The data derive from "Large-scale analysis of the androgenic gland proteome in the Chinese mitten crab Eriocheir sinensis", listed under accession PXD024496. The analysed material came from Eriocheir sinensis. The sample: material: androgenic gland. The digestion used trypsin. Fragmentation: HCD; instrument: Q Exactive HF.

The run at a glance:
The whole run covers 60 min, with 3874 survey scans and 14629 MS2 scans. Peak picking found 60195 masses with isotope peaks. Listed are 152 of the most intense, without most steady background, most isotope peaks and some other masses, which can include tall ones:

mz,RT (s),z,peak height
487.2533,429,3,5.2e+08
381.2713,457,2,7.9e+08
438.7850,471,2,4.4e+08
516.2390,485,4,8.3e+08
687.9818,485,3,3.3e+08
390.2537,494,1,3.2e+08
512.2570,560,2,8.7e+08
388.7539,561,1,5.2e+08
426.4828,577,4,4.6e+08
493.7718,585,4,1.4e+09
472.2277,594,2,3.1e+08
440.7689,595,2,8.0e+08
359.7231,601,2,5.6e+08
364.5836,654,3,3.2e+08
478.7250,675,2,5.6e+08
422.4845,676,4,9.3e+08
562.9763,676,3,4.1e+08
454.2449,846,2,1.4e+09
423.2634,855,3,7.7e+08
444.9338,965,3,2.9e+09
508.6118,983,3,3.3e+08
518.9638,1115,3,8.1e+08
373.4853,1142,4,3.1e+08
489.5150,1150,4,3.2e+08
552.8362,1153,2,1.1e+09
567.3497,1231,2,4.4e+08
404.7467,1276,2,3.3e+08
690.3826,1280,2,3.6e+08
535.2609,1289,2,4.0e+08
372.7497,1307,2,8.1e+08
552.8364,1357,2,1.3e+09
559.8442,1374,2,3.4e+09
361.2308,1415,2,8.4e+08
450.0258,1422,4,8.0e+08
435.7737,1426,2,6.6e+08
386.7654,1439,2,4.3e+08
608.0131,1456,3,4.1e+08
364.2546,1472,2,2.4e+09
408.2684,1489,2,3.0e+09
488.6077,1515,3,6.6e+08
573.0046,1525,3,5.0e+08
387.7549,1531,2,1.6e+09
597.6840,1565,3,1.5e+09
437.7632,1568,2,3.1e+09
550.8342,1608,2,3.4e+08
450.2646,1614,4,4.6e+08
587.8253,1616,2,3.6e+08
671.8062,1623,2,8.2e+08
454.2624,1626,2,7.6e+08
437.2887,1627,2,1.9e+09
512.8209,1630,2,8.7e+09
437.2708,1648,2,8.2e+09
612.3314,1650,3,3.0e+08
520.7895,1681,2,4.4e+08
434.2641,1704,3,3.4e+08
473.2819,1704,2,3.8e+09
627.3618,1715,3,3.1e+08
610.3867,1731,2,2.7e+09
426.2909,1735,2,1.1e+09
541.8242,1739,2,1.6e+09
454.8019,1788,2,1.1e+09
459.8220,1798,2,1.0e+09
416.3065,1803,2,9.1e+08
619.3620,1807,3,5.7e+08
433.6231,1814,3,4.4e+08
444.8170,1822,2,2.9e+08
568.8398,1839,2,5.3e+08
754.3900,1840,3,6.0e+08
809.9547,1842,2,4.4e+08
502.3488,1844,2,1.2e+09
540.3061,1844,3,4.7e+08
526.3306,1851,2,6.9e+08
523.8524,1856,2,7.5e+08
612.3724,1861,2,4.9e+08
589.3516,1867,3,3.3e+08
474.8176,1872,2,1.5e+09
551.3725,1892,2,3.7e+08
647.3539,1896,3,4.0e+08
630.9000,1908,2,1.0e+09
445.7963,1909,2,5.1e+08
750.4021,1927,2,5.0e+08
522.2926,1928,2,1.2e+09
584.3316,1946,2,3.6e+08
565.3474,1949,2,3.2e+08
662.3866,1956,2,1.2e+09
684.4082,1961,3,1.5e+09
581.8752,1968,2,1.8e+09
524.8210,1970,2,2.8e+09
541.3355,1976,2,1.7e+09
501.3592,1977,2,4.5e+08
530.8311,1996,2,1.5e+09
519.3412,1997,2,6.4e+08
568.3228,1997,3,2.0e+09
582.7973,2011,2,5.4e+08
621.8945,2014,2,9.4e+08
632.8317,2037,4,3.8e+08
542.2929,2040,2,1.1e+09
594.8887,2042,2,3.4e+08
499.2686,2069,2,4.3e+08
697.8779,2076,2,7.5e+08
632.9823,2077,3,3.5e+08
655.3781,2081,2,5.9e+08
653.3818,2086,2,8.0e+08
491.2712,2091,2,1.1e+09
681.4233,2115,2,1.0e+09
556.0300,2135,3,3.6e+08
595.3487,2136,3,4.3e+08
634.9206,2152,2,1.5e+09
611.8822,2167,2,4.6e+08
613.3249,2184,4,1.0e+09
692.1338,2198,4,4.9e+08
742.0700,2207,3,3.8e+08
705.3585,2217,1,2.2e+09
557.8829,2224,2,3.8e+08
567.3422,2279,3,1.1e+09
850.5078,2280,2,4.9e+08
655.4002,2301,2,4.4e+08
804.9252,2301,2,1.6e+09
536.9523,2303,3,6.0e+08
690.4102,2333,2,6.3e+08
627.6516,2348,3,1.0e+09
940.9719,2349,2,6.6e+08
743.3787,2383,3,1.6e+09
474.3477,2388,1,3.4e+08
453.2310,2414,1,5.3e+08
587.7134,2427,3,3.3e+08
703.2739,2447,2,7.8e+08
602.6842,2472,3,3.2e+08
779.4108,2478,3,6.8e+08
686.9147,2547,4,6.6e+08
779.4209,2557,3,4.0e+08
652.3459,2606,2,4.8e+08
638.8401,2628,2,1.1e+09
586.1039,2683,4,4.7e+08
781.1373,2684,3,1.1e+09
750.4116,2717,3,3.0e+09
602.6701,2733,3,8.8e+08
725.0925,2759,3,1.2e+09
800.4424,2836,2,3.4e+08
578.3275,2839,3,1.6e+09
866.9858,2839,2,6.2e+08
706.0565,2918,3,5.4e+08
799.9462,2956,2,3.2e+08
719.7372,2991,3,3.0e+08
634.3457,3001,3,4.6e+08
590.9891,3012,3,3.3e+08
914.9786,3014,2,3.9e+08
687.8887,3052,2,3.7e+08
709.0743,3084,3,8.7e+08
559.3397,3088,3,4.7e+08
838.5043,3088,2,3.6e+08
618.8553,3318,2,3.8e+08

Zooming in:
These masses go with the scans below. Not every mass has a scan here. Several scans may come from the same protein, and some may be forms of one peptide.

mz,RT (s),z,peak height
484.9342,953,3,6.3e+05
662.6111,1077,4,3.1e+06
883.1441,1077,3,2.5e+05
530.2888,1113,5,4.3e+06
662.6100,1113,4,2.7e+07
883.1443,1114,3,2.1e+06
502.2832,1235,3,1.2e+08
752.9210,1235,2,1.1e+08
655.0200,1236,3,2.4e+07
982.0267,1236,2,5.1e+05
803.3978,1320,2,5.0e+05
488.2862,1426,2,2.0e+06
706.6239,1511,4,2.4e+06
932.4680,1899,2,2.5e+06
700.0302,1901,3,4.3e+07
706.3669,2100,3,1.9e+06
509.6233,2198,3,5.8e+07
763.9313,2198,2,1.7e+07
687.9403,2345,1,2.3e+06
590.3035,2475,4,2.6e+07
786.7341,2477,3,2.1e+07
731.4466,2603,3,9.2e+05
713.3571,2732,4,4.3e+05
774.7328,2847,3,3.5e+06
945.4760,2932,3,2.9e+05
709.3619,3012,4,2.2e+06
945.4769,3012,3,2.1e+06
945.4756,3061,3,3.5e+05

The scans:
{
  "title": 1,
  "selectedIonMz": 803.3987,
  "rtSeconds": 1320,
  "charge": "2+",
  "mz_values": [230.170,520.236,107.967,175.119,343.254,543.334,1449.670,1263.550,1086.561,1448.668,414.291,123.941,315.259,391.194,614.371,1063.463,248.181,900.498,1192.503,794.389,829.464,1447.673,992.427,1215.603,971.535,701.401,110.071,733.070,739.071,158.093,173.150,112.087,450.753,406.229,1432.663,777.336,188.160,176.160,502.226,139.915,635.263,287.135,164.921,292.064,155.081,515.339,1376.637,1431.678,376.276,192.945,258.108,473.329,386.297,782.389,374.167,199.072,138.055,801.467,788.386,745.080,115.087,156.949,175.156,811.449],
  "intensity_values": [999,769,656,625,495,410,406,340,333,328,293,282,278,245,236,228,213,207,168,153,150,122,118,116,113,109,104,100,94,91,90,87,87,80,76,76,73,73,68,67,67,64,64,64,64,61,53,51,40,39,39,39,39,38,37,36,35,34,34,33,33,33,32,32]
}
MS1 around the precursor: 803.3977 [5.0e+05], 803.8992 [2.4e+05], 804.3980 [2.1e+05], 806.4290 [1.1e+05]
Rank 1: [TMT6plex]-LAEASQAADESER [0.99]
Source protein: Tropomyosin (A4URH3, Eriocheir sinensis)
Fragment matches: y1 = 175.119, y3 = 391.194, y4 = 520.236, y5 = 635.263, y7 = 777.336, y9 = 992.427, y10 = 1063.463, y11 = 1192.503, y12 = 1263.550, b1 = 343.254, b2 = 414.291, b3 = 543.334, b4 = 614.371, b5 = 701.401, b6 = 829.464, b7 = 900.498, b8 = 971.535, b9 = 1086.561, b10 = 1215.603, b12 = 1431.678, y1-NH3 = 158.093, y2-NH3 = 287.135, y3-NH3 = 374.167, y4-H2O = 502.226, b6-H2O = 811.449, a1 = 315.259, a2 = 386.297, a3 = 515.339, a6 = 801.467, prec-H2O(2+) = 794.389, int AAD = 258.108, imm(R-NH3) = 112.087, cleaved tag = 230.170

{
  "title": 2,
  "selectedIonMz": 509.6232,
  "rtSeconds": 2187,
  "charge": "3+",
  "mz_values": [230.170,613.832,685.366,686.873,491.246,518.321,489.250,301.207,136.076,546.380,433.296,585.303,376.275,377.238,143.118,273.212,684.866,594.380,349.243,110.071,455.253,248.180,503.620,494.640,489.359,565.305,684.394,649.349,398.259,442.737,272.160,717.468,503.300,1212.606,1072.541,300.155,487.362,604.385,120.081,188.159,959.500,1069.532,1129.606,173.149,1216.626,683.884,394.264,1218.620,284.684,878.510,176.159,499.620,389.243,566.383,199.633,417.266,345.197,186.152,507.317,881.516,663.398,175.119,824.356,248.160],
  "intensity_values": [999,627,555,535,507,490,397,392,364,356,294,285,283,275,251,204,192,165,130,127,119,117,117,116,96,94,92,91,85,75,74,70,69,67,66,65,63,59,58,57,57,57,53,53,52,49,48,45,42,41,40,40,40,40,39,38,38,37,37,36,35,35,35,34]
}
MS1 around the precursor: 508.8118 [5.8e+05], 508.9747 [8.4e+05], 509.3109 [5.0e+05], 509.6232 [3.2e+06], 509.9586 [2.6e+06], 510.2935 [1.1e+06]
Rank 1: [TMT6plex]-APPVYSDLGK[TMT6plex] and a sodium ion in place of a proton (+21.982 Da), position not fixed by the fragments [0.90]
Source protein: Voltage-dependent anion-selective channel (D9IG67, Eriocheir sinensis)
Fragment matches: y1 = 376.275, y2 = 433.296, y3 = 546.380, y8 = 1129.606, y8(2+) = 565.305, y9(2+) = 613.832, b1 = 301.207, b2 = 398.259, b4 = 594.380, a1 = 273.212, a4 = 566.383, prec-H2O(3+) = 503.620, imm(Y) = 136.076, cleaved tag = 230.170

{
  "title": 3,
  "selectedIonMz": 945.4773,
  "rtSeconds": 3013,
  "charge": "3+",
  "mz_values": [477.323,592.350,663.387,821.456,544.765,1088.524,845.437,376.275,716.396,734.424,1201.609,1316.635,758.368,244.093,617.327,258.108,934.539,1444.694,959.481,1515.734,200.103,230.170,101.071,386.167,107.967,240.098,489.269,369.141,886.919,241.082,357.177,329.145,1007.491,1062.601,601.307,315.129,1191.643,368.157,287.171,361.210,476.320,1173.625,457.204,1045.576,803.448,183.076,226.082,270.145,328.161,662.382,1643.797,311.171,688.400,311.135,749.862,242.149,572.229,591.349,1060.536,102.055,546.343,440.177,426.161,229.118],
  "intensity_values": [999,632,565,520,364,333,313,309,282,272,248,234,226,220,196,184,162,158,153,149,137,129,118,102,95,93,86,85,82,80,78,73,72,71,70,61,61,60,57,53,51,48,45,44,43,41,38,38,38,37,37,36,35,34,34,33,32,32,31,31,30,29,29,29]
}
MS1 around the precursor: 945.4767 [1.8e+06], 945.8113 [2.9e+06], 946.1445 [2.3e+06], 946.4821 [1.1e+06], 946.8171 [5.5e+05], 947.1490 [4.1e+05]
Rank 1: [TMT6plex]-MQQVENELDQAQEQLSAAN[Deamidated]TK[TMT6plex] [0.99]
Source protein: Tropomyosin (A4URH3, Eriocheir sinensis)
Fragment matches: y1 = 376.275, y2 = 477.323, y3 = 592.350, y4 = 663.387, y5 = 734.424, y6 = 821.456, y7 = 934.539, y8 = 1062.601, y9 = 1191.643, b1 = 361.210, b2 = 489.269, b3 = 617.327, b4 = 716.396, b5 = 845.437, b6 = 959.481, b7 = 1088.524, b8 = 1201.609, b9 = 1316.635, b10 = 1444.694, b11 = 1515.734, b12 = 1643.797, y6-H2O = 803.448, y8-NH3 = 1045.576, y9-H2O = 1173.625, a4 = 688.400, a7 = 1060.536, int QA = 200.103, int EN-H2O = 226.082, int VE = 229.118, int QE-H2O = 240.098, int QL = 242.149, int EN = 244.093, int QE = 258.108, int AQE-H2O = 311.135, int DQA = 315.129, int QAQ = 328.161, int AQE = 329.145, int QVE = 357.177, int QEQ-H2O = 368.157, int QEQ = 386.167, int QAQE = 457.204, imm(Q) = 101.071, imm(E) = 102.055, cleaved tag = 230.170

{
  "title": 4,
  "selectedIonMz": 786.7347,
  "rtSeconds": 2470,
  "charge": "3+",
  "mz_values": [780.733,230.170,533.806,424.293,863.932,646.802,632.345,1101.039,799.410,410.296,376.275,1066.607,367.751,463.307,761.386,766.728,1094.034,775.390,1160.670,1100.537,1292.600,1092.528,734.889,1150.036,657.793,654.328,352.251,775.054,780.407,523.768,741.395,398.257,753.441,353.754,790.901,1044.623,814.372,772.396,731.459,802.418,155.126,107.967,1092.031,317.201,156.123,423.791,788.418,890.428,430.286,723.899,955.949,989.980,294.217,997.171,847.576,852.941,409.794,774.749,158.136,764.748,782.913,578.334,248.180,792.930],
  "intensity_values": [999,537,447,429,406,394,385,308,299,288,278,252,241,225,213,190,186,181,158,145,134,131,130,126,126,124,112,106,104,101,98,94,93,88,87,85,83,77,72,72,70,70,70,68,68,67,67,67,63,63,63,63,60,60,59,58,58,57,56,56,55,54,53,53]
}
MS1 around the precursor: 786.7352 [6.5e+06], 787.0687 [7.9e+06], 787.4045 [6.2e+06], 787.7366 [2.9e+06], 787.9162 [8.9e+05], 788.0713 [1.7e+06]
Rank 1: [TMT6plex]-SLSDEERMDALENQLK[TMT6plex] plus a sodium ion in place of a proton (+21.982 Da), site not determined [0.90]
Source protein: Tropomyosin (A4URH3, Eriocheir sinensis)
Fragment matches: y1 = 376.275, y4 = 731.459, y7 = 1066.607, y7(2+) = 533.806, y10(2+) = 734.889, y11(2+) = 799.410, y12(2+) = 863.932, b1 = 317.201, b2 = 430.286, b4 = 632.345, b5 = 761.386, b6 = 890.428, b7(2+) = 523.768, b9 = 1292.600, b9(2+) = 646.802, b12(2+) = 814.372, y11-NH3(2+) = 790.901, y14-H2O(2+) = 955.949, prec-H2O(3+) = 780.733, cleaved tag = 230.170

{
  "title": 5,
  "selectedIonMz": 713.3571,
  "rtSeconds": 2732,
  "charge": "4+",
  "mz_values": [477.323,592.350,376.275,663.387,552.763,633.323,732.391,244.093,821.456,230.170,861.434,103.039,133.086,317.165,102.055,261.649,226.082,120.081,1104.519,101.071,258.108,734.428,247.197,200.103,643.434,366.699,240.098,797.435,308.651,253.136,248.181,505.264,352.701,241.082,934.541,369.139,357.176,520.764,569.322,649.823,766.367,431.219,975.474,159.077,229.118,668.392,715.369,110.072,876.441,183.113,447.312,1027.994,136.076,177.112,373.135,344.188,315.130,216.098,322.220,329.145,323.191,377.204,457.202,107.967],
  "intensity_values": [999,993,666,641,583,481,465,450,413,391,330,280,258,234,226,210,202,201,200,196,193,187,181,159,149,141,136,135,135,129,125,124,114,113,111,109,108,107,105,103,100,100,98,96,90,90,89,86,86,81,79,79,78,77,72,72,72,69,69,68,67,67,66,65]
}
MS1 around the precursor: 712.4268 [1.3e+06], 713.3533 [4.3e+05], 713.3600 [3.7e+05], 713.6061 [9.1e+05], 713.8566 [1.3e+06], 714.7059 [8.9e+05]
Against scan 3, this peptide measures about 15.99 Da heavier. Shared peaks include that scan's y1, y2, y3, y4, y5, y6 and y7. Moved by the same mass: scan 3's b1 to 377.204, b2 to 505.264, b3 to 633.323, b4 to 732.391, b5 to 861.434.
Rank 1: [TMT6plex]-M[Oxidation]QQVENELDQAQEQLSAAN[Deamidated]TK[TMT6plex] [0.99]
Source protein: Tropomyosin (A4URH3, Eriocheir sinensis)
Fragment matches: y1 = 376.275, y2 = 477.323, y3 = 592.350, y4 = 663.387, y5 = 734.428, y6 = 821.456, y7 = 934.541, b1 = 377.204, b2 = 505.264, b3 = 633.323, b4 = 732.391, b5 = 861.434, b6 = 975.474, b7 = 1104.519, y4-H2O(2+) = 323.191, b3-CH4SO = 569.322, b4-CH4SO = 668.392, b4-NH3 = 715.369, b5-CH4SO = 797.435, int SA = 159.077, int QA = 200.103, int EN-CO = 216.098, int EN-H2O = 226.082, int VE = 229.118, int QE-H2O = 240.098, int EN = 244.093, int QE = 258.108, int DQA = 315.130, int AQE = 329.145, int QVE = 357.176, int ENE = 373.135, int QAQE = 457.202, imm(Q) = 101.071, imm(E) = 102.055, cleaved tag = 230.170

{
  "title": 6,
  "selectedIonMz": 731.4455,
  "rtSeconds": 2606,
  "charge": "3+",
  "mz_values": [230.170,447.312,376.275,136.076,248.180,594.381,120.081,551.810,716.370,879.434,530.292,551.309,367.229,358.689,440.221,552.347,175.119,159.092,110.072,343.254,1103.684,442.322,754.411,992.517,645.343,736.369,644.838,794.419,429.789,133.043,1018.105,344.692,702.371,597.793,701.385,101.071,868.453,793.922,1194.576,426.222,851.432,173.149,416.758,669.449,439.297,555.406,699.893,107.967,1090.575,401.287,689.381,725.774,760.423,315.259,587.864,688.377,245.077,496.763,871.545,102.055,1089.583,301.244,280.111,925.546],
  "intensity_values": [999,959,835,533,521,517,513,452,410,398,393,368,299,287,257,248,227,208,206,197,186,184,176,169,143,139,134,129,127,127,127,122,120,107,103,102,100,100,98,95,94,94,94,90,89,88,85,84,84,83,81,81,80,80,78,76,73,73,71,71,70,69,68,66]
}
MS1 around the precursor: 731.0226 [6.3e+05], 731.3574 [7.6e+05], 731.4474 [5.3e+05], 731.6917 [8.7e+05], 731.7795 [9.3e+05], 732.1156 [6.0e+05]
Rank 1: [TMT6plex]-LVLNTTFAPQ[Deamidated]SGK[TMT6plex]K[TMT6plex] [0.95]
Source protein: Voltage-dependent anion-selective channel (D9IG67, Eriocheir sinensis)
Fragment matches: y1 = 376.275, y4(2+) = 439.297, y6 = 1103.684, y6(2+) = 552.347, y7(2+) = 587.864, y13(2+) = 925.546, b1 = 343.254, b2 = 442.322, b3 = 555.406, b4 = 669.449, b6 = 871.545, a1 = 315.259, prec-NH3(3+) = 725.774, imm(F) = 120.081, cleaved tag = 230.170

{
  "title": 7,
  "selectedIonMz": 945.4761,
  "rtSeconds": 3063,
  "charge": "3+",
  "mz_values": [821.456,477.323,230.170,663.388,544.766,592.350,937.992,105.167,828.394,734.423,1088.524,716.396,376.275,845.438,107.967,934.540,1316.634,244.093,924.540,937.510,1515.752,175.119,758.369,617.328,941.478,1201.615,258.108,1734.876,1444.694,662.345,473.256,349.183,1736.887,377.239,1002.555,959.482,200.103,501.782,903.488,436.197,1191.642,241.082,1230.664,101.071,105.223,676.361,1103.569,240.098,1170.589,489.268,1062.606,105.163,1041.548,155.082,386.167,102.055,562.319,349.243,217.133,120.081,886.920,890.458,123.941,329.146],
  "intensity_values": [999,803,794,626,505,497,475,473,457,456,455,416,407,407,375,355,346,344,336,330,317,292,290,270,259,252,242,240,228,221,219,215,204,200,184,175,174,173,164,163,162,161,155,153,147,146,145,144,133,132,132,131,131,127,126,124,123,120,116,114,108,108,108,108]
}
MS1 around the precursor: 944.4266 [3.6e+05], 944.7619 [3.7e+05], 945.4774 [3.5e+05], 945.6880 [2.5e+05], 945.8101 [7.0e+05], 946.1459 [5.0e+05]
Same precursor as scan 3. The peaks in common include scan 3's y2, y3, y4, y5, y6, y7, y8 and y9.
Rank 1: [TMT6plex]-MQQVENELDQAQEQLSAAN[Deamidated]TK[TMT6plex] [0.99]
Source protein: Tropomyosin (A4URH3, Eriocheir sinensis)
Fragment matches: y1 = 376.275, y2 = 477.323, y3 = 592.350, y4 = 663.388, y5 = 734.423, y6 = 821.456, y7 = 934.540, y8 = 1062.606, y9 = 1191.642, b2 = 489.268, b3 = 617.328, b4 = 716.396, b5 = 845.438, b6 = 959.482, b7 = 1088.524, b8 = 1201.615, b9 = 1316.634, b10 = 1444.694, b6-H2O = 941.478, int QA = 200.103, int QE-H2O = 240.098, int EN = 244.093, int QE = 258.108, int AQE = 329.146, int QEQ = 386.167, imm(Q) = 101.071, imm(E) = 102.055, cleaved tag = 230.170

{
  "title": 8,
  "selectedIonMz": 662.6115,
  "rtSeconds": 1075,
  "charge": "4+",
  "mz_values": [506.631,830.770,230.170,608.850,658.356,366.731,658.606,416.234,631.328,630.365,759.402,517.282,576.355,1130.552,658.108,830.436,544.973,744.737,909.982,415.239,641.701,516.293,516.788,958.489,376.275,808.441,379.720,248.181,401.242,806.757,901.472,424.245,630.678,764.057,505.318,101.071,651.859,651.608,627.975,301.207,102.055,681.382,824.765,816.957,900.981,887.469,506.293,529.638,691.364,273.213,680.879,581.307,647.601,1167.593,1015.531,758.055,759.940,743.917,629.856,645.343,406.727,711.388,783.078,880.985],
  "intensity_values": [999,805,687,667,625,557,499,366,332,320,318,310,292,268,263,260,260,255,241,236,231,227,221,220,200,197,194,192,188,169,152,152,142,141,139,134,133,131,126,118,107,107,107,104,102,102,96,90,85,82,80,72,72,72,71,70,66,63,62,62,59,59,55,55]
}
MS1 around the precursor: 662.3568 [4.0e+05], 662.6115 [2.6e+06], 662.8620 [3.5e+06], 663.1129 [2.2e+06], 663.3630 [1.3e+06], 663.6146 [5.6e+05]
Rank 1: [TMT6plex]-ADTLEQQNK[TMT6plex]EANN[Deamidated]RAEK[TMT6plex] [0.98]
Source protein: Tropomyosin (A4URH3, Eriocheir sinensis)
Fragment matches: y1 = 376.275, y2 = 505.318, y3 = 576.355, y4(2+) = 366.731, y5(2+) = 424.245, y7(2+) = 516.788, y8(2+) = 581.307, y9(2+) = 759.940, y10(2+) = 816.957, y10(3+) = 544.973, y11(2+) = 880.985, y15(3+) = 744.737, y16(3+) = 783.078, b1 = 301.207, b2 = 416.234, b3 = 517.282, b4 = 630.365, b5 = 759.402, b6 = 887.469, b7 = 1015.531, b9(2+) = 743.917, b10(2+) = 808.441, b12(2+) = 900.981, b13(2+) = 958.489, b14(3+) = 691.364, b16(3+) = 758.055, y5-H2O(2+) = 415.239, a1 = 273.213, prec-H2O(4+) = 658.108, prec-NH3(4+) = 658.356, imm(Q) = 101.071, imm(E) = 102.055, cleaved tag = 230.170, prec-NH3(4+) 13C = 658.606

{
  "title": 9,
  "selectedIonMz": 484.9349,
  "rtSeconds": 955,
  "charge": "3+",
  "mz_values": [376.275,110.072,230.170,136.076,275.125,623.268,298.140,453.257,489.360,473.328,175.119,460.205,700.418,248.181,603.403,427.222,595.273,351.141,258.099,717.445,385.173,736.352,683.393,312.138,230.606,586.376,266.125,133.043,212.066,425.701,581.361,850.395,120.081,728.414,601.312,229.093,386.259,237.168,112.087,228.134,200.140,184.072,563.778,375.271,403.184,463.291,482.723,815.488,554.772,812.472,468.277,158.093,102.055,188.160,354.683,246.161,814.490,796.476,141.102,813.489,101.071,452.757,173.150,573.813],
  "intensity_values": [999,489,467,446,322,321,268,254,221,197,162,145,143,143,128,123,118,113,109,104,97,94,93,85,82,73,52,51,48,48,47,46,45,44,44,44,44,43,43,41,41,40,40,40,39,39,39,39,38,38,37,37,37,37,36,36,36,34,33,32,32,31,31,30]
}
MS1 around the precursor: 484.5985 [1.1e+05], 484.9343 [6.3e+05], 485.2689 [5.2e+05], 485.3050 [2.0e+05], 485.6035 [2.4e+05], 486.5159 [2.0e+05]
Rank 1: HHQGYINNLK[TMT6plex] [0.99]
Source protein: superoxide dismutase (MnSOD, I6LKW8, Eriocheir sinensis)
Fragment matches: y1 = 376.275, y2 = 489.360, y3 = 603.403, y4 = 717.445, b2 = 275.125, b3 = 403.184, b4 = 460.205, b4(2+) = 230.606, b5 = 623.268, b5(2+) = 312.138, b6 = 736.352, b7 = 850.395, b7(2+) = 425.701, b8(2+) = 482.723, y3-NH3 = 586.376, y4-NH3 = 700.418, b3-H2O = 385.173, a5 = 595.273, int IN-CO = 200.140, int IN = 228.134, int NN = 229.093, int HQ = 266.125, imm(Q) = 101.071, imm(H) = 110.072, imm(Y) = 136.076, cleaved tag = 230.170

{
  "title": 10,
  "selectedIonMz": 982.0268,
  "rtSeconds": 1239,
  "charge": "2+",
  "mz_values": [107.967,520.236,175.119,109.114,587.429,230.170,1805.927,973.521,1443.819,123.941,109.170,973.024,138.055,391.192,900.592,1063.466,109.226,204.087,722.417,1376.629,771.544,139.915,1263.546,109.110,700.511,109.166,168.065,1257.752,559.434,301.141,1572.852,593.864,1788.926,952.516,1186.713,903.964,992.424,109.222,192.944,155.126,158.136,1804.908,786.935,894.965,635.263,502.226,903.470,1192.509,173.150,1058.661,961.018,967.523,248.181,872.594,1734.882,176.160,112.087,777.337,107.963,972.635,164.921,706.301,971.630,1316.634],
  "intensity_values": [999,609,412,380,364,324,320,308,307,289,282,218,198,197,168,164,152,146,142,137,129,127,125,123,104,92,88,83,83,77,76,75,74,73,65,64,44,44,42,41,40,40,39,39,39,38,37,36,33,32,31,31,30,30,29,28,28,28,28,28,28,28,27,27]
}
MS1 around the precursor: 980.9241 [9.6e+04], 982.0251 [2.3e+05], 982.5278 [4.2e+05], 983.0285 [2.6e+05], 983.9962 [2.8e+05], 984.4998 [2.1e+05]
Compared with scan 1, the neutral mass is about 357.26 Da heavier. The peaks in common include scan 1's y3, y4, y5, y7, y9, y10, y11 and y12. Moved by the same mass: that scan's b1 to 700.511 (b2 here), b2 to 771.544 (b3 here), b3 to 900.592 (b4 here), b4 to 971.630 (b5 here), b5 to 1058.661 (b6 here).
Rank 1: [TMT6plex]-K[TMT6plex]LAEASQAADESER [0.99]
Source protein: Tropomyosin (A4URH3, Eriocheir sinensis)
Fragment matches: y1 = 175.119, y3 = 391.192, y4 = 520.236, y5 = 635.263, y6 = 706.301, y7 = 777.337, y9 = 992.424, y10 = 1063.466, y11 = 1192.509, y12 = 1263.546, y13 = 1376.629, b1 = 587.429, b2 = 700.511, b3 = 771.544, b4 = 900.592, b5 = 971.630, b6 = 1058.661, b7 = 1186.713, b7(2+) = 593.864, b8 = 1257.752, b10 = 1443.819, b10(2+) = 722.417, b11 = 1572.852, b11(2+) = 786.935, b13 = 1788.926, b13(2+) = 894.965, y4-H2O = 502.226, a1 = 559.434, a4 = 872.594, prec-H2O(2+) = 973.024, prec-NH3(2+) = 973.521, imm(R-NH3) = 112.087, cleaved tag = 230.170, b5 13C = 972.635

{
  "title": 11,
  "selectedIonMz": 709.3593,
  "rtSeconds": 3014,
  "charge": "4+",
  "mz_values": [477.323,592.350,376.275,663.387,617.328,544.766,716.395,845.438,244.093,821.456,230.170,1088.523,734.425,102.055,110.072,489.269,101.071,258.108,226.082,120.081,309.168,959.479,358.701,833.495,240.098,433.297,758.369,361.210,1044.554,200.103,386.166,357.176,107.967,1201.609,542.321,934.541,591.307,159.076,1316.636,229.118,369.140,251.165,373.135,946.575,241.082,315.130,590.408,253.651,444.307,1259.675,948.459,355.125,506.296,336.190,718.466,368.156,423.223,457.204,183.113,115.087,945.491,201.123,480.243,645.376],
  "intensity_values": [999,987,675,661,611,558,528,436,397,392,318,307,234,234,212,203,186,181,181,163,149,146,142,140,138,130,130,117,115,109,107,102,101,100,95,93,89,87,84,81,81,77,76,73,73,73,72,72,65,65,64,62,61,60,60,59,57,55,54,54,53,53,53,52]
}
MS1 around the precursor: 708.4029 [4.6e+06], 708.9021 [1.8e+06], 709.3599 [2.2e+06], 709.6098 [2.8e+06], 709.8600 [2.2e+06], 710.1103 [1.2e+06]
The same neutral mass as scan 7, at another charge. The peaks in common include scan 7's b9, y1, y2, y3, y4, y5, y6 and y7.
Rank 1: [TMT6plex]-MQQVENELDQAQEQLSAAN[Deamidated]TK[TMT6plex] [0.99]
Source protein: Tropomyosin (A4URH3, Eriocheir sinensis)
Fragment matches: y1 = 376.275, y2 = 477.323, y3 = 592.350, y4 = 663.387, y5 = 734.425, y6 = 821.456, y7 = 934.541, b1 = 361.210, b2 = 489.269, b3 = 617.328, b4 = 716.395, b5 = 845.438, b6 = 959.479, b7 = 1088.523, b8 = 1201.609, b9 = 1316.636, y4-H2O = 645.376, int SA = 159.076, int LS-H2O = 183.113, int QA = 200.103, int LS = 201.123, int EN-H2O = 226.082, int VE = 229.118, int QE-H2O = 240.098, int EN = 244.093, int QE = 258.108, int DQA = 315.130, int ENE-H2O = 355.125, int QVE = 357.176, int QEQ-H2O = 368.156, int ENE = 373.135, int QEQ = 386.166, int QAQE = 457.204, imm(Q) = 101.071, imm(E) = 102.055, cleaved tag = 230.170

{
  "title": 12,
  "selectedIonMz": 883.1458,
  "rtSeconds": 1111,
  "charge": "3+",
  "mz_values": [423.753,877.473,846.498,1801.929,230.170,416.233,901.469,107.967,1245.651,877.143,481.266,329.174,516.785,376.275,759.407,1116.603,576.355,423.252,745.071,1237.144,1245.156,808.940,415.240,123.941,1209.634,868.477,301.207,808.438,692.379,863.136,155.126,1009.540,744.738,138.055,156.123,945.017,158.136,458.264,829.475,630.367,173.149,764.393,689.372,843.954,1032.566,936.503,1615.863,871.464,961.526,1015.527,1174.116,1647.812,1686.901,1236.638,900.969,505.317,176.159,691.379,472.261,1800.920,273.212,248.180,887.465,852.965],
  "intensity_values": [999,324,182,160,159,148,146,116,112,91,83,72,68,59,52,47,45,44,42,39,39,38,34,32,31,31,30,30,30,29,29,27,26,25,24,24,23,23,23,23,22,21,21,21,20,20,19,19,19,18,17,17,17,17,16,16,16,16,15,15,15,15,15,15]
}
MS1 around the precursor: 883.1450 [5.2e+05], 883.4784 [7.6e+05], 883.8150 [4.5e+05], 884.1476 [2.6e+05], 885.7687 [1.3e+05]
Same neutral mass as scan 8, in a different charge state. A modification may sit on another residue here, which would move the fragments between the two sites. The peaks in common include scan 8's b6, b7, b10(2+), y1, y2, y3, y7(2+) and y15(3+).
Rank 1: [TMT6plex]-ADTLEQQNK[TMT6plex]EAN[Deamidated]NRAEK[TMT6plex] [0.99]
Source protein: Tropomyosin (A4URH3, Eriocheir sinensis)
Fragment matches: y1 = 376.275, y2 = 505.317, y3 = 576.355, y5 = 846.498, y5(2+) = 423.753, y6 = 961.526, y6(2+) = 481.266, y7 = 1032.566, y7(2+) = 516.785, y12(2+) = 945.017, y13(2+) = 1009.540, y15(2+) = 1116.603, y15(3+) = 744.738, y16(2+) = 1174.116, b1 = 301.207, b2 = 416.233, b4 = 630.367, b5 = 759.407, b6 = 887.465, b7 = 1015.527, b10 = 1615.863, b10(2+) = 808.438, b11 = 1686.901, b11(2+) = 843.954, b12 = 1801.929, b12(2+) = 901.469, y5-NH3 = 829.475, y5-NH3(2+) = 415.240, y6-H2O(2+) = 472.261, y12-NH3(2+) = 936.503, a1 = 273.212, prec-H2O(3+) = 877.143, prec-NH3(3+) = 877.473, cleaved tag = 230.170, y15(3+) 13C = 745.071, b10(2+) 13C = 808.940

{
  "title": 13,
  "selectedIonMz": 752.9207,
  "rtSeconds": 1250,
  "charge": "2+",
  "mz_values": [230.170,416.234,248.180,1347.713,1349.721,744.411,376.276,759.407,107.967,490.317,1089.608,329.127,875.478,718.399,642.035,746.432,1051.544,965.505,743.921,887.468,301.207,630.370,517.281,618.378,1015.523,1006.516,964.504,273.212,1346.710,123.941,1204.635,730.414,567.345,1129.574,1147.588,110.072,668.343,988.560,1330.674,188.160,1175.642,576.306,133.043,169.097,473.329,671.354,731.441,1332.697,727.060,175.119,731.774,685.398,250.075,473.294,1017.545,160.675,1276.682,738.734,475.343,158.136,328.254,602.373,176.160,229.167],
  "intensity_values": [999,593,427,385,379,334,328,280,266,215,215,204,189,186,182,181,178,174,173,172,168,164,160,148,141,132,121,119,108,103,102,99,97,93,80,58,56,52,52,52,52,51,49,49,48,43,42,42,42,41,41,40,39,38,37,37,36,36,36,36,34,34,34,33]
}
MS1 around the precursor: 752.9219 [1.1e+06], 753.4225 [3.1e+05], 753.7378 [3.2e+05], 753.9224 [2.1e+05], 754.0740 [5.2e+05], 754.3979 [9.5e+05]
Relative to scan 12, the neutral mass is about 1142.59 Da lighter. The peaks in common include scan 12's b1, b2, b4, b5, b6, b7 and y1.
Rank 1: [TMT6plex]-ADTLEQQNK[TMT6plex] [0.99]
Source protein: Tropomyosin (A4URH3, Eriocheir sinensis)
Fragment matches: y1 = 376.276, y2 = 490.317, y3 = 618.378, y4 = 746.432, y5 = 875.478, y6 = 988.560, y7 = 1089.608, y8 = 1204.635, b1 = 301.207, b2 = 416.234, b3 = 517.281, b4 = 630.370, b5 = 759.407, b6 = 887.468, b7 = 1015.523, b8 = 1129.574, y2-NH3 = 473.294, a1 = 273.212, a4 = 602.373, prec-H2O(2+) = 743.921, prec-NH3(2+) = 744.411, cleaved tag = 230.170

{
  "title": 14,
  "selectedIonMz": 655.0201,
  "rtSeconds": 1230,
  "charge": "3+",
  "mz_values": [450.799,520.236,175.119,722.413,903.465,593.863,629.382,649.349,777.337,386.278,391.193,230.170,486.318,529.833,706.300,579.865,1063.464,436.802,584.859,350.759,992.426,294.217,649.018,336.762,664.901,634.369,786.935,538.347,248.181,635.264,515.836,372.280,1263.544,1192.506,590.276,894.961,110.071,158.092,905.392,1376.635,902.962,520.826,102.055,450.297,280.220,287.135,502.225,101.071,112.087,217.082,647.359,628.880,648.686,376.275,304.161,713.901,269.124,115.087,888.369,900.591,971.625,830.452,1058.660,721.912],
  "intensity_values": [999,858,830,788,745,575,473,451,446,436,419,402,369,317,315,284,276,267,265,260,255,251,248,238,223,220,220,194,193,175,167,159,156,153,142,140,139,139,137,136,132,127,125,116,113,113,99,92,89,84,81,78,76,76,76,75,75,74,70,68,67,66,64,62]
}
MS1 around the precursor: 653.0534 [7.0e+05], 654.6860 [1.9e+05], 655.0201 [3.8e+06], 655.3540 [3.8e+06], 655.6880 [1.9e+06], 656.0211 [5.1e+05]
The same neutral mass as scan 10, at another charge and at about the same time. Shared peaks include scan 10's y5, y6, y7, y9, y10, y11, y12 and y13.
Rank 1: [TMT6plex]-K[TMT6plex]LAEASQAADESER [0.99]
Source protein: Tropomyosin (A4URH3, Eriocheir sinensis)
Fragment matches: y1 = 175.119, y2 = 304.161, y3 = 391.193, y4 = 520.236, y5 = 635.264, y6 = 706.300, y7 = 777.337, y8 = 905.392, y9 = 992.426, y10 = 1063.464, y11 = 1192.506, y12 = 1263.544, y13 = 1376.635, b1(2+) = 294.217, b2(2+) = 350.759, b3(2+) = 386.278, b4 = 900.591, b4(2+) = 450.799, b5 = 971.625, b5(2+) = 486.318, b6 = 1058.660, b6(2+) = 529.833, b7(2+) = 593.863, b8(2+) = 629.382, b9(2+) = 664.901, b10(2+) = 722.413, b11(2+) = 786.935, b12(2+) = 830.452, y1-NH3 = 158.092, y2-NH3 = 287.135, y4-H2O = 502.225, y8-NH3 = 888.369, b6-H2O(2+) = 520.826, b7-H2O(2+) = 584.859, b10-NH3(2+) = 713.901, prec-H2O(3+) = 649.018, prec-NH3(3+) = 649.349, int ES = 217.082, imm(Q) = 101.071, imm(E) = 102.055, imm(R-NH3) = 112.087, cleaved tag = 230.170

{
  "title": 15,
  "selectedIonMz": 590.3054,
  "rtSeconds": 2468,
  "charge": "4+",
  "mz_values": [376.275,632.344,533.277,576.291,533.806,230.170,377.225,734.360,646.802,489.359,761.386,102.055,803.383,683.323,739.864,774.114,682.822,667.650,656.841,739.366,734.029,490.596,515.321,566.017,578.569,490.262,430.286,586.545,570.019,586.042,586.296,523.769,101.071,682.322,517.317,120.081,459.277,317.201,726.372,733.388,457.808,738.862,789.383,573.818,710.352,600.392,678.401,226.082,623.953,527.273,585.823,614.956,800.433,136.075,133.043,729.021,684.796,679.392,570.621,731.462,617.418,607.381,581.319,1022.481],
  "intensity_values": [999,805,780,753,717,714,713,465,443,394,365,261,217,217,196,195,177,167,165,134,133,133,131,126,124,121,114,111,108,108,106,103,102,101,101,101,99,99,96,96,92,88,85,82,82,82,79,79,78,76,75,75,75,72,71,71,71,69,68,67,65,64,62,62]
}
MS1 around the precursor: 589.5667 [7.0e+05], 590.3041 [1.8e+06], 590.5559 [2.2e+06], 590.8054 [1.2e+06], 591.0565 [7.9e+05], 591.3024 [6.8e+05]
Same neutral mass as scan 4, at another charge and at about the same time. Recurring here: that scan's b2, b4, b5, b7(2+), b9(2+), y1, y4 and y7(2+).
Rank 1: [TMT6plex]-SLSDEERMDALENQLK[TMT6plex] plus a sodium ion in place of a proton (+21.982 Da), site not determined [0.90]
Source protein: Tropomyosin (A4URH3, Eriocheir sinensis)
Fragment matches: y1 = 376.275, y2 = 489.359, y3 = 617.418, y4 = 731.462, y7(2+) = 533.806, y9(2+) = 656.841, y10(3+) = 490.262, y11(3+) = 533.277, y12(3+) = 576.291, b1 = 317.201, b2 = 430.286, b3 = 517.317, b4 = 632.344, b5 = 761.386, b7(2+) = 523.769, b9(2+) = 646.802, b10(2+) = 682.322, b11(2+) = 738.862, y3-NH3 = 600.392, y10-NH3(2+) = 726.372, a5 = 733.388, prec-NH3(4+) = 586.042, imm(Q) = 101.071, imm(E) = 102.055, cleaved tag = 230.170, y10(3+) 13C = 490.596, prec-NH3(4+) 13C = 586.296, prec-NH3(4+) 13C2 = 586.545, b11(2+) 13C = 739.366, b11(2+) 13C2 = 739.864

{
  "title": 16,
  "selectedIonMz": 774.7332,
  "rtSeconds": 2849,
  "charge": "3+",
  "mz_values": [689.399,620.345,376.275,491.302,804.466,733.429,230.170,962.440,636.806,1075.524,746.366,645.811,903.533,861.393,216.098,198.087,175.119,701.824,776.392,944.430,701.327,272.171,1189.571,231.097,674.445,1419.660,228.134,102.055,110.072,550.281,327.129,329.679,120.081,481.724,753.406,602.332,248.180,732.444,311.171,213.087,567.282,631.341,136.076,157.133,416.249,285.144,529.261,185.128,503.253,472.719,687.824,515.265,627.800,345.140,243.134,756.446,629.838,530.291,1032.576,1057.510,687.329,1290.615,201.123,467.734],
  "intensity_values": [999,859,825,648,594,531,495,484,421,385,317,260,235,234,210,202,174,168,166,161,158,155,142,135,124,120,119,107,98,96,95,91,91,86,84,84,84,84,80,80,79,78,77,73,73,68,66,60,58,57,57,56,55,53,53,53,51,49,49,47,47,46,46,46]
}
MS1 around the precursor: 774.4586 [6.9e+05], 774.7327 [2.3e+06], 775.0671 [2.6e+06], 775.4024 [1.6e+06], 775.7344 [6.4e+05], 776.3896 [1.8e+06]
Rank 1: [TMT6plex]-WNTDN[Deamidated]TLNTEVALEDK[TMT6plex] [0.99]
Source protein: Voltage-dependent anion-selective channel (D9IG67, Eriocheir sinensis)
Fragment matches: y1 = 376.275, y2 = 491.302, y3 = 620.345, y4 = 733.429, y5 = 804.466, y6 = 903.533, y7 = 1032.576, b1 = 416.249, b2 = 530.291, b3 = 631.341, b4 = 746.366, b5 = 861.393, b6 = 962.440, b7 = 1075.524, b8 = 1189.571, b9 = 1290.615, b10 = 1419.660, y3-H2O = 602.332, b6-H2O = 944.430, b7-H2O = 1057.510, int AL-CO = 157.133, int AL = 185.128, int NT-H2O = 198.087, int TE-H2O = 213.087, int NT = 216.098, int LN = 228.134, int TE = 231.097, int LE = 243.134, int NTE-H2O = 327.129, int NTE = 345.140, imm(E) = 102.055, cleaved tag = 230.170

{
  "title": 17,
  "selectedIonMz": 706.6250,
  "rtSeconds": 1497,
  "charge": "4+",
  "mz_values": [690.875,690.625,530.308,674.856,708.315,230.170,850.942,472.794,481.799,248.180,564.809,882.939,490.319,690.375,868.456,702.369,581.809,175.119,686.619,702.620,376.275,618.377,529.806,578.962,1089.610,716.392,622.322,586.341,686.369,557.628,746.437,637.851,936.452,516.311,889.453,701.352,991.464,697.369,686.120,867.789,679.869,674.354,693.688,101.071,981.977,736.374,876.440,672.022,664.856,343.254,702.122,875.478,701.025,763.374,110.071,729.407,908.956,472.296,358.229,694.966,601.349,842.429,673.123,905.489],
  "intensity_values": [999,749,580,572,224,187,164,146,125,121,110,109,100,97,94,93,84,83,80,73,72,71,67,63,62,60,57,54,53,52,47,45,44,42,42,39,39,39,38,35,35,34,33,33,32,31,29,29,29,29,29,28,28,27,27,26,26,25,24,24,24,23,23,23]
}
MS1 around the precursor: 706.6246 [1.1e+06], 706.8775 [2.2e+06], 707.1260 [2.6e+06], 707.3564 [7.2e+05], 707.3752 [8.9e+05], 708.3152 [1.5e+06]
Relative to scan 13, this peptide measures about 1318.64 Da heavier. The peaks in common include scan 13's y1, y2, y3, y4, y5 and y7.
Rank 1: [TMT6plex]-LEK[TMT6plex]DN[Deamidated]AM[Oxidation]DRADTLEQQNK[TMT6plex] [0.95]
Source protein: Tropomyosin (A4URH3, Eriocheir sinensis)
Fragment matches: y1 = 376.275, y2 = 490.319, y3 = 618.377, y4 = 746.437, y5 = 875.478, y7 = 1089.610, y10(2+) = 716.392, y13(2+) = 882.939, b1 = 343.254, b2 = 472.296, b4(2+) = 472.794, b5(2+) = 530.308, b11(3+) = 578.962, y3-NH3 = 601.349, y4-NH3 = 729.407, y13-CH4SO(2+) = 850.942, prec-CH4SO(4+) = 690.625, prec-H2O(4+) = 702.122, prec-NH3(4+) = 702.369, imm(Q) = 101.071, cleaved tag = 230.170, prec-CH4SO(4+) 13C = 690.875, prec-NH3(4+) 13C = 702.620

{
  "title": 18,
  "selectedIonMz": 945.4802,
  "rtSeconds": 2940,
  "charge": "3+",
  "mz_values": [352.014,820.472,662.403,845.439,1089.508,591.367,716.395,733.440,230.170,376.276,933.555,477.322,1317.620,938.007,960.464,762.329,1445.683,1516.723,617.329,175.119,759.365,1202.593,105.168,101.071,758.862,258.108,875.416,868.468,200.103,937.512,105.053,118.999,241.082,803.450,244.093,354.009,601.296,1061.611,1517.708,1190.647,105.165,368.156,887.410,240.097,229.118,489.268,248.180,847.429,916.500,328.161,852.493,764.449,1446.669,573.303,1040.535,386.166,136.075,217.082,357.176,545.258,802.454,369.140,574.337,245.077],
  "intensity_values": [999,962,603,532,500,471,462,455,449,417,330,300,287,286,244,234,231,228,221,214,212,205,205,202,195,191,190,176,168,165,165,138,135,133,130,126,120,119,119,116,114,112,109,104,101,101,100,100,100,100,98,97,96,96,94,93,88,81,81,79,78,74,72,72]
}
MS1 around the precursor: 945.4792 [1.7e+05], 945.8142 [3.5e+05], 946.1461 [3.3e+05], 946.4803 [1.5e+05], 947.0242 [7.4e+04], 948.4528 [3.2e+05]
The same precursor as scan 3. A modification may sit on another residue here, which would move the fragments between the two sites. Recurring here: that scan's b2, b3, b4, b5, y1 and y2.
Rank 1: [TMT6plex]-MQQVEN[Deamidated]ELDQAQEQLSAANTK[TMT6plex] [0.99]
Source protein: Tropomyosin (A4URH3, Eriocheir sinensis)
Fragment matches: y1 = 376.276, y2 = 477.322, y3 = 591.367, y4 = 662.403, y5 = 733.440, y6 = 820.472, y7 = 933.555, y8 = 1061.611, y9 = 1190.647, b2 = 489.268, b3 = 617.329, b4 = 716.395, b5 = 845.439, b6 = 960.464, b7 = 1089.508, b8 = 1202.593, b9 = 1317.620, b10 = 1445.683, b11 = 1516.723, y3-NH3 = 574.337, y6-H2O = 802.454, y6-NH3 = 803.450, int QA = 200.103, int EN[Deamidated]-CO = 217.082, int VE = 229.118, int QE-H2O = 240.097, int DQ = 244.093, int EN[Deamidated] = 245.077, int QE = 258.108, int QAQ = 328.161, int QVE = 357.176, int QEQ-H2O = 368.156, int QEQ = 386.166, imm(Q) = 101.071, cleaved tag = 230.170

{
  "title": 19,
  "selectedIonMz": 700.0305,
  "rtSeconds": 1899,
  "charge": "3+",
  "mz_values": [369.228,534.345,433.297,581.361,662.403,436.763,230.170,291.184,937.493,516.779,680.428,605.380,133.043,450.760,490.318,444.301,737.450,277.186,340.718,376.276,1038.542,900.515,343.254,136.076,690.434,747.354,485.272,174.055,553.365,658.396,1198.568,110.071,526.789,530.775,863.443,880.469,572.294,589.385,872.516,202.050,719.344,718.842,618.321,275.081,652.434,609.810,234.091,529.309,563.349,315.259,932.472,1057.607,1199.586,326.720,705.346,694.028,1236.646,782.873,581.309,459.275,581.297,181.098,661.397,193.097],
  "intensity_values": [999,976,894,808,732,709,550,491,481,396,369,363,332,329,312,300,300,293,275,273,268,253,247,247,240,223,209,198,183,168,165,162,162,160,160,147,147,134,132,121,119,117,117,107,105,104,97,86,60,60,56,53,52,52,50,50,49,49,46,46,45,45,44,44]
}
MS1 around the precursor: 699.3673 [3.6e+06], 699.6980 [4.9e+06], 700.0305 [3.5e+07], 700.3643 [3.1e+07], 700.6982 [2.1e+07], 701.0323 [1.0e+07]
Rank 1: [TMT6plex]-ITHVGYC[Carbamidomethyl]TGW[Dioxidation]GATGK[TMT6plex] [0.90]
Source protein: Farnesoic acid O-methyltransferase (FAMeT, D0ENM5, Eriocheir sinensis)
Fragment matches: y1 = 376.276, y2 = 433.297, y3 = 534.345, y4 = 605.380, y5 = 662.403, y6 = 880.469, y7 = 937.493, y8 = 1038.542, y9 = 1198.568, b1 = 343.254, b2 = 444.301, b3 = 581.361, b3(2+) = 291.184, b4 = 680.428, b4(2+) = 340.718, b5 = 737.450, b5(2+) = 369.228, b6 = 900.515, b6(2+) = 450.760, b7(2+) = 530.775, b8(2+) = 581.297, b9(2+) = 609.810, b10(2+) = 718.842, b11(2+) = 747.354, b12(2+) = 782.873, y6-NH3 = 863.443, b3-H2O = 563.349, b8-H2O(2+) = 572.294, a1 = 315.259, a3 = 553.365, a4 = 652.434, a6 = 872.516, prec-H2O(3+) = 694.028, imm(H) = 110.071, imm(C(cam)) = 133.043, imm(Y) = 136.076, cleaved tag = 230.170, b10(2+) 13C = 719.344

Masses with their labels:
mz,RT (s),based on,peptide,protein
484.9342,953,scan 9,HHQGYINNLK[TMT6plex],MnSOD
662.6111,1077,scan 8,[TMT6plex]-ADTLEQQNK[TMT6plex]EANN[Deamidated]RAEK[TMT6plex],Tropomyosin (A4URH3)
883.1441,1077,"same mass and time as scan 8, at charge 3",[TMT6plex]-ADTLEQQNK[TMT6plex]EANN[Deamidated]RAEK[TMT6plex],Tropomyosin (A4URH3)
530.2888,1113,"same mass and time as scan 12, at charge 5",[TMT6plex]-ADTLEQQNK[TMT6plex]EAN[Deamidated]NRAEK[TMT6plex],Tropomyosin (A4URH3)
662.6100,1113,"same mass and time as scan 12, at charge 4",[TMT6plex]-ADTLEQQNK[TMT6plex]EAN[Deamidated]NRAEK[TMT6plex],Tropomyosin (A4URH3)
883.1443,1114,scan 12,[TMT6plex]-ADTLEQQNK[TMT6plex]EAN[Deamidated]NRAEK[TMT6plex],Tropomyosin (A4URH3)
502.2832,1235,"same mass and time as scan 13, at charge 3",[TMT6plex]-ADTLEQQNK[TMT6plex],Tropomyosin (A4URH3)
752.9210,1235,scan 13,[TMT6plex]-ADTLEQQNK[TMT6plex],Tropomyosin (A4URH3)
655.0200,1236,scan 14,[TMT6plex]-K[TMT6plex]LAEASQAADESER,Tropomyosin (A4URH3)
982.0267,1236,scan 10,[TMT6plex]-K[TMT6plex]LAEASQAADESER,Tropomyosin (A4URH3)
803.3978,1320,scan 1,[TMT6plex]-LAEASQAADESER,Tropomyosin (A4URH3)
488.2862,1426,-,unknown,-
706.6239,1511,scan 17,[TMT6plex]-LEK[TMT6plex]DN[Deamidated]AM[Oxidation]DRADTLEQQNK[TMT6plex],Tropomyosin (A4URH3)
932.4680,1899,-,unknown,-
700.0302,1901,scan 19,[TMT6plex]-ITHVGYC[Carbamidomethyl]TGW[Dioxidation]GATGK[TMT6plex],FAMeT
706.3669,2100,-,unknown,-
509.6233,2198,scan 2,"[TMT6plex]-APPVYSDLGK[TMT6plex], carrying a sodium ion in place of a proton (+21.982 Da) at an undetermined site",Voltage-dependent anion-selective channel (D9IG67)
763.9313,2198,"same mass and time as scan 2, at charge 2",[TMT6plex]-APPVYSDLGK[TMT6plex] + a sodium ion in place of a proton (+21.982 Da) (site open),Voltage-dependent anion-selective channel (D9IG67)
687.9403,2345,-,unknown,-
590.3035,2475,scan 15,"[TMT6plex]-SLSDEERMDALENQLK[TMT6plex] plus a sodium ion in place of a proton (+21.982 Da), site not determined",Tropomyosin (A4URH3)
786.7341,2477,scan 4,[TMT6plex]-SLSDEERMDALENQLK[TMT6plex] with a sodium ion in place of a proton (+21.982 Da) (unlocalised),Tropomyosin (A4URH3)
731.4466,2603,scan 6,[TMT6plex]-LVLNTTFAPQ[Deamidated]SGK[TMT6plex]K[TMT6plex],Voltage-dependent anion-selective channel (D9IG67)
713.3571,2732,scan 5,[TMT6plex]-M[Oxidation]QQVENELDQAQEQLSAAN[Deamidated]TK[TMT6plex],Tropomyosin (A4URH3)
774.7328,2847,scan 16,[TMT6plex]-WNTDN[Deamidated]TLNTEVALEDK[TMT6plex],Voltage-dependent anion-selective channel (D9IG67)
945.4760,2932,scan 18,[TMT6plex]-MQQVEN[Deamidated]ELDQAQEQLSAANTK[TMT6plex],Tropomyosin (A4URH3)
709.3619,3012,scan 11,[TMT6plex]-MQQVENELDQAQEQLSAAN[Deamidated]TK[TMT6plex],Tropomyosin (A4URH3)
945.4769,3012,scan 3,[TMT6plex]-MQQVENELDQAQEQLSAAN[Deamidated]TK[TMT6plex],Tropomyosin (A4URH3)
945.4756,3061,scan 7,[TMT6plex]-MQQVENELDQAQEQLSAAN[Deamidated]TK[TMT6plex],Tropomyosin (A4URH3)

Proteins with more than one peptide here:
- Scans 1, 3, 4, 5, 7, 8, 10, 11, 12, 13, 14, 15, 17 and 18: 7 peptides of Tropomyosin (A4URH3, Eriocheir sinensis). These scans cover residues 13-38, 50-70, 112-125 and 134-149 of its 284 residues.
- Scans 2, 6 and 16: 3 peptides of Voltage-dependent anion-selective channel (D9IG67, Eriocheir sinensis). These scans cover residues 2-11, 74-89 and 96-109 of its 282 residues.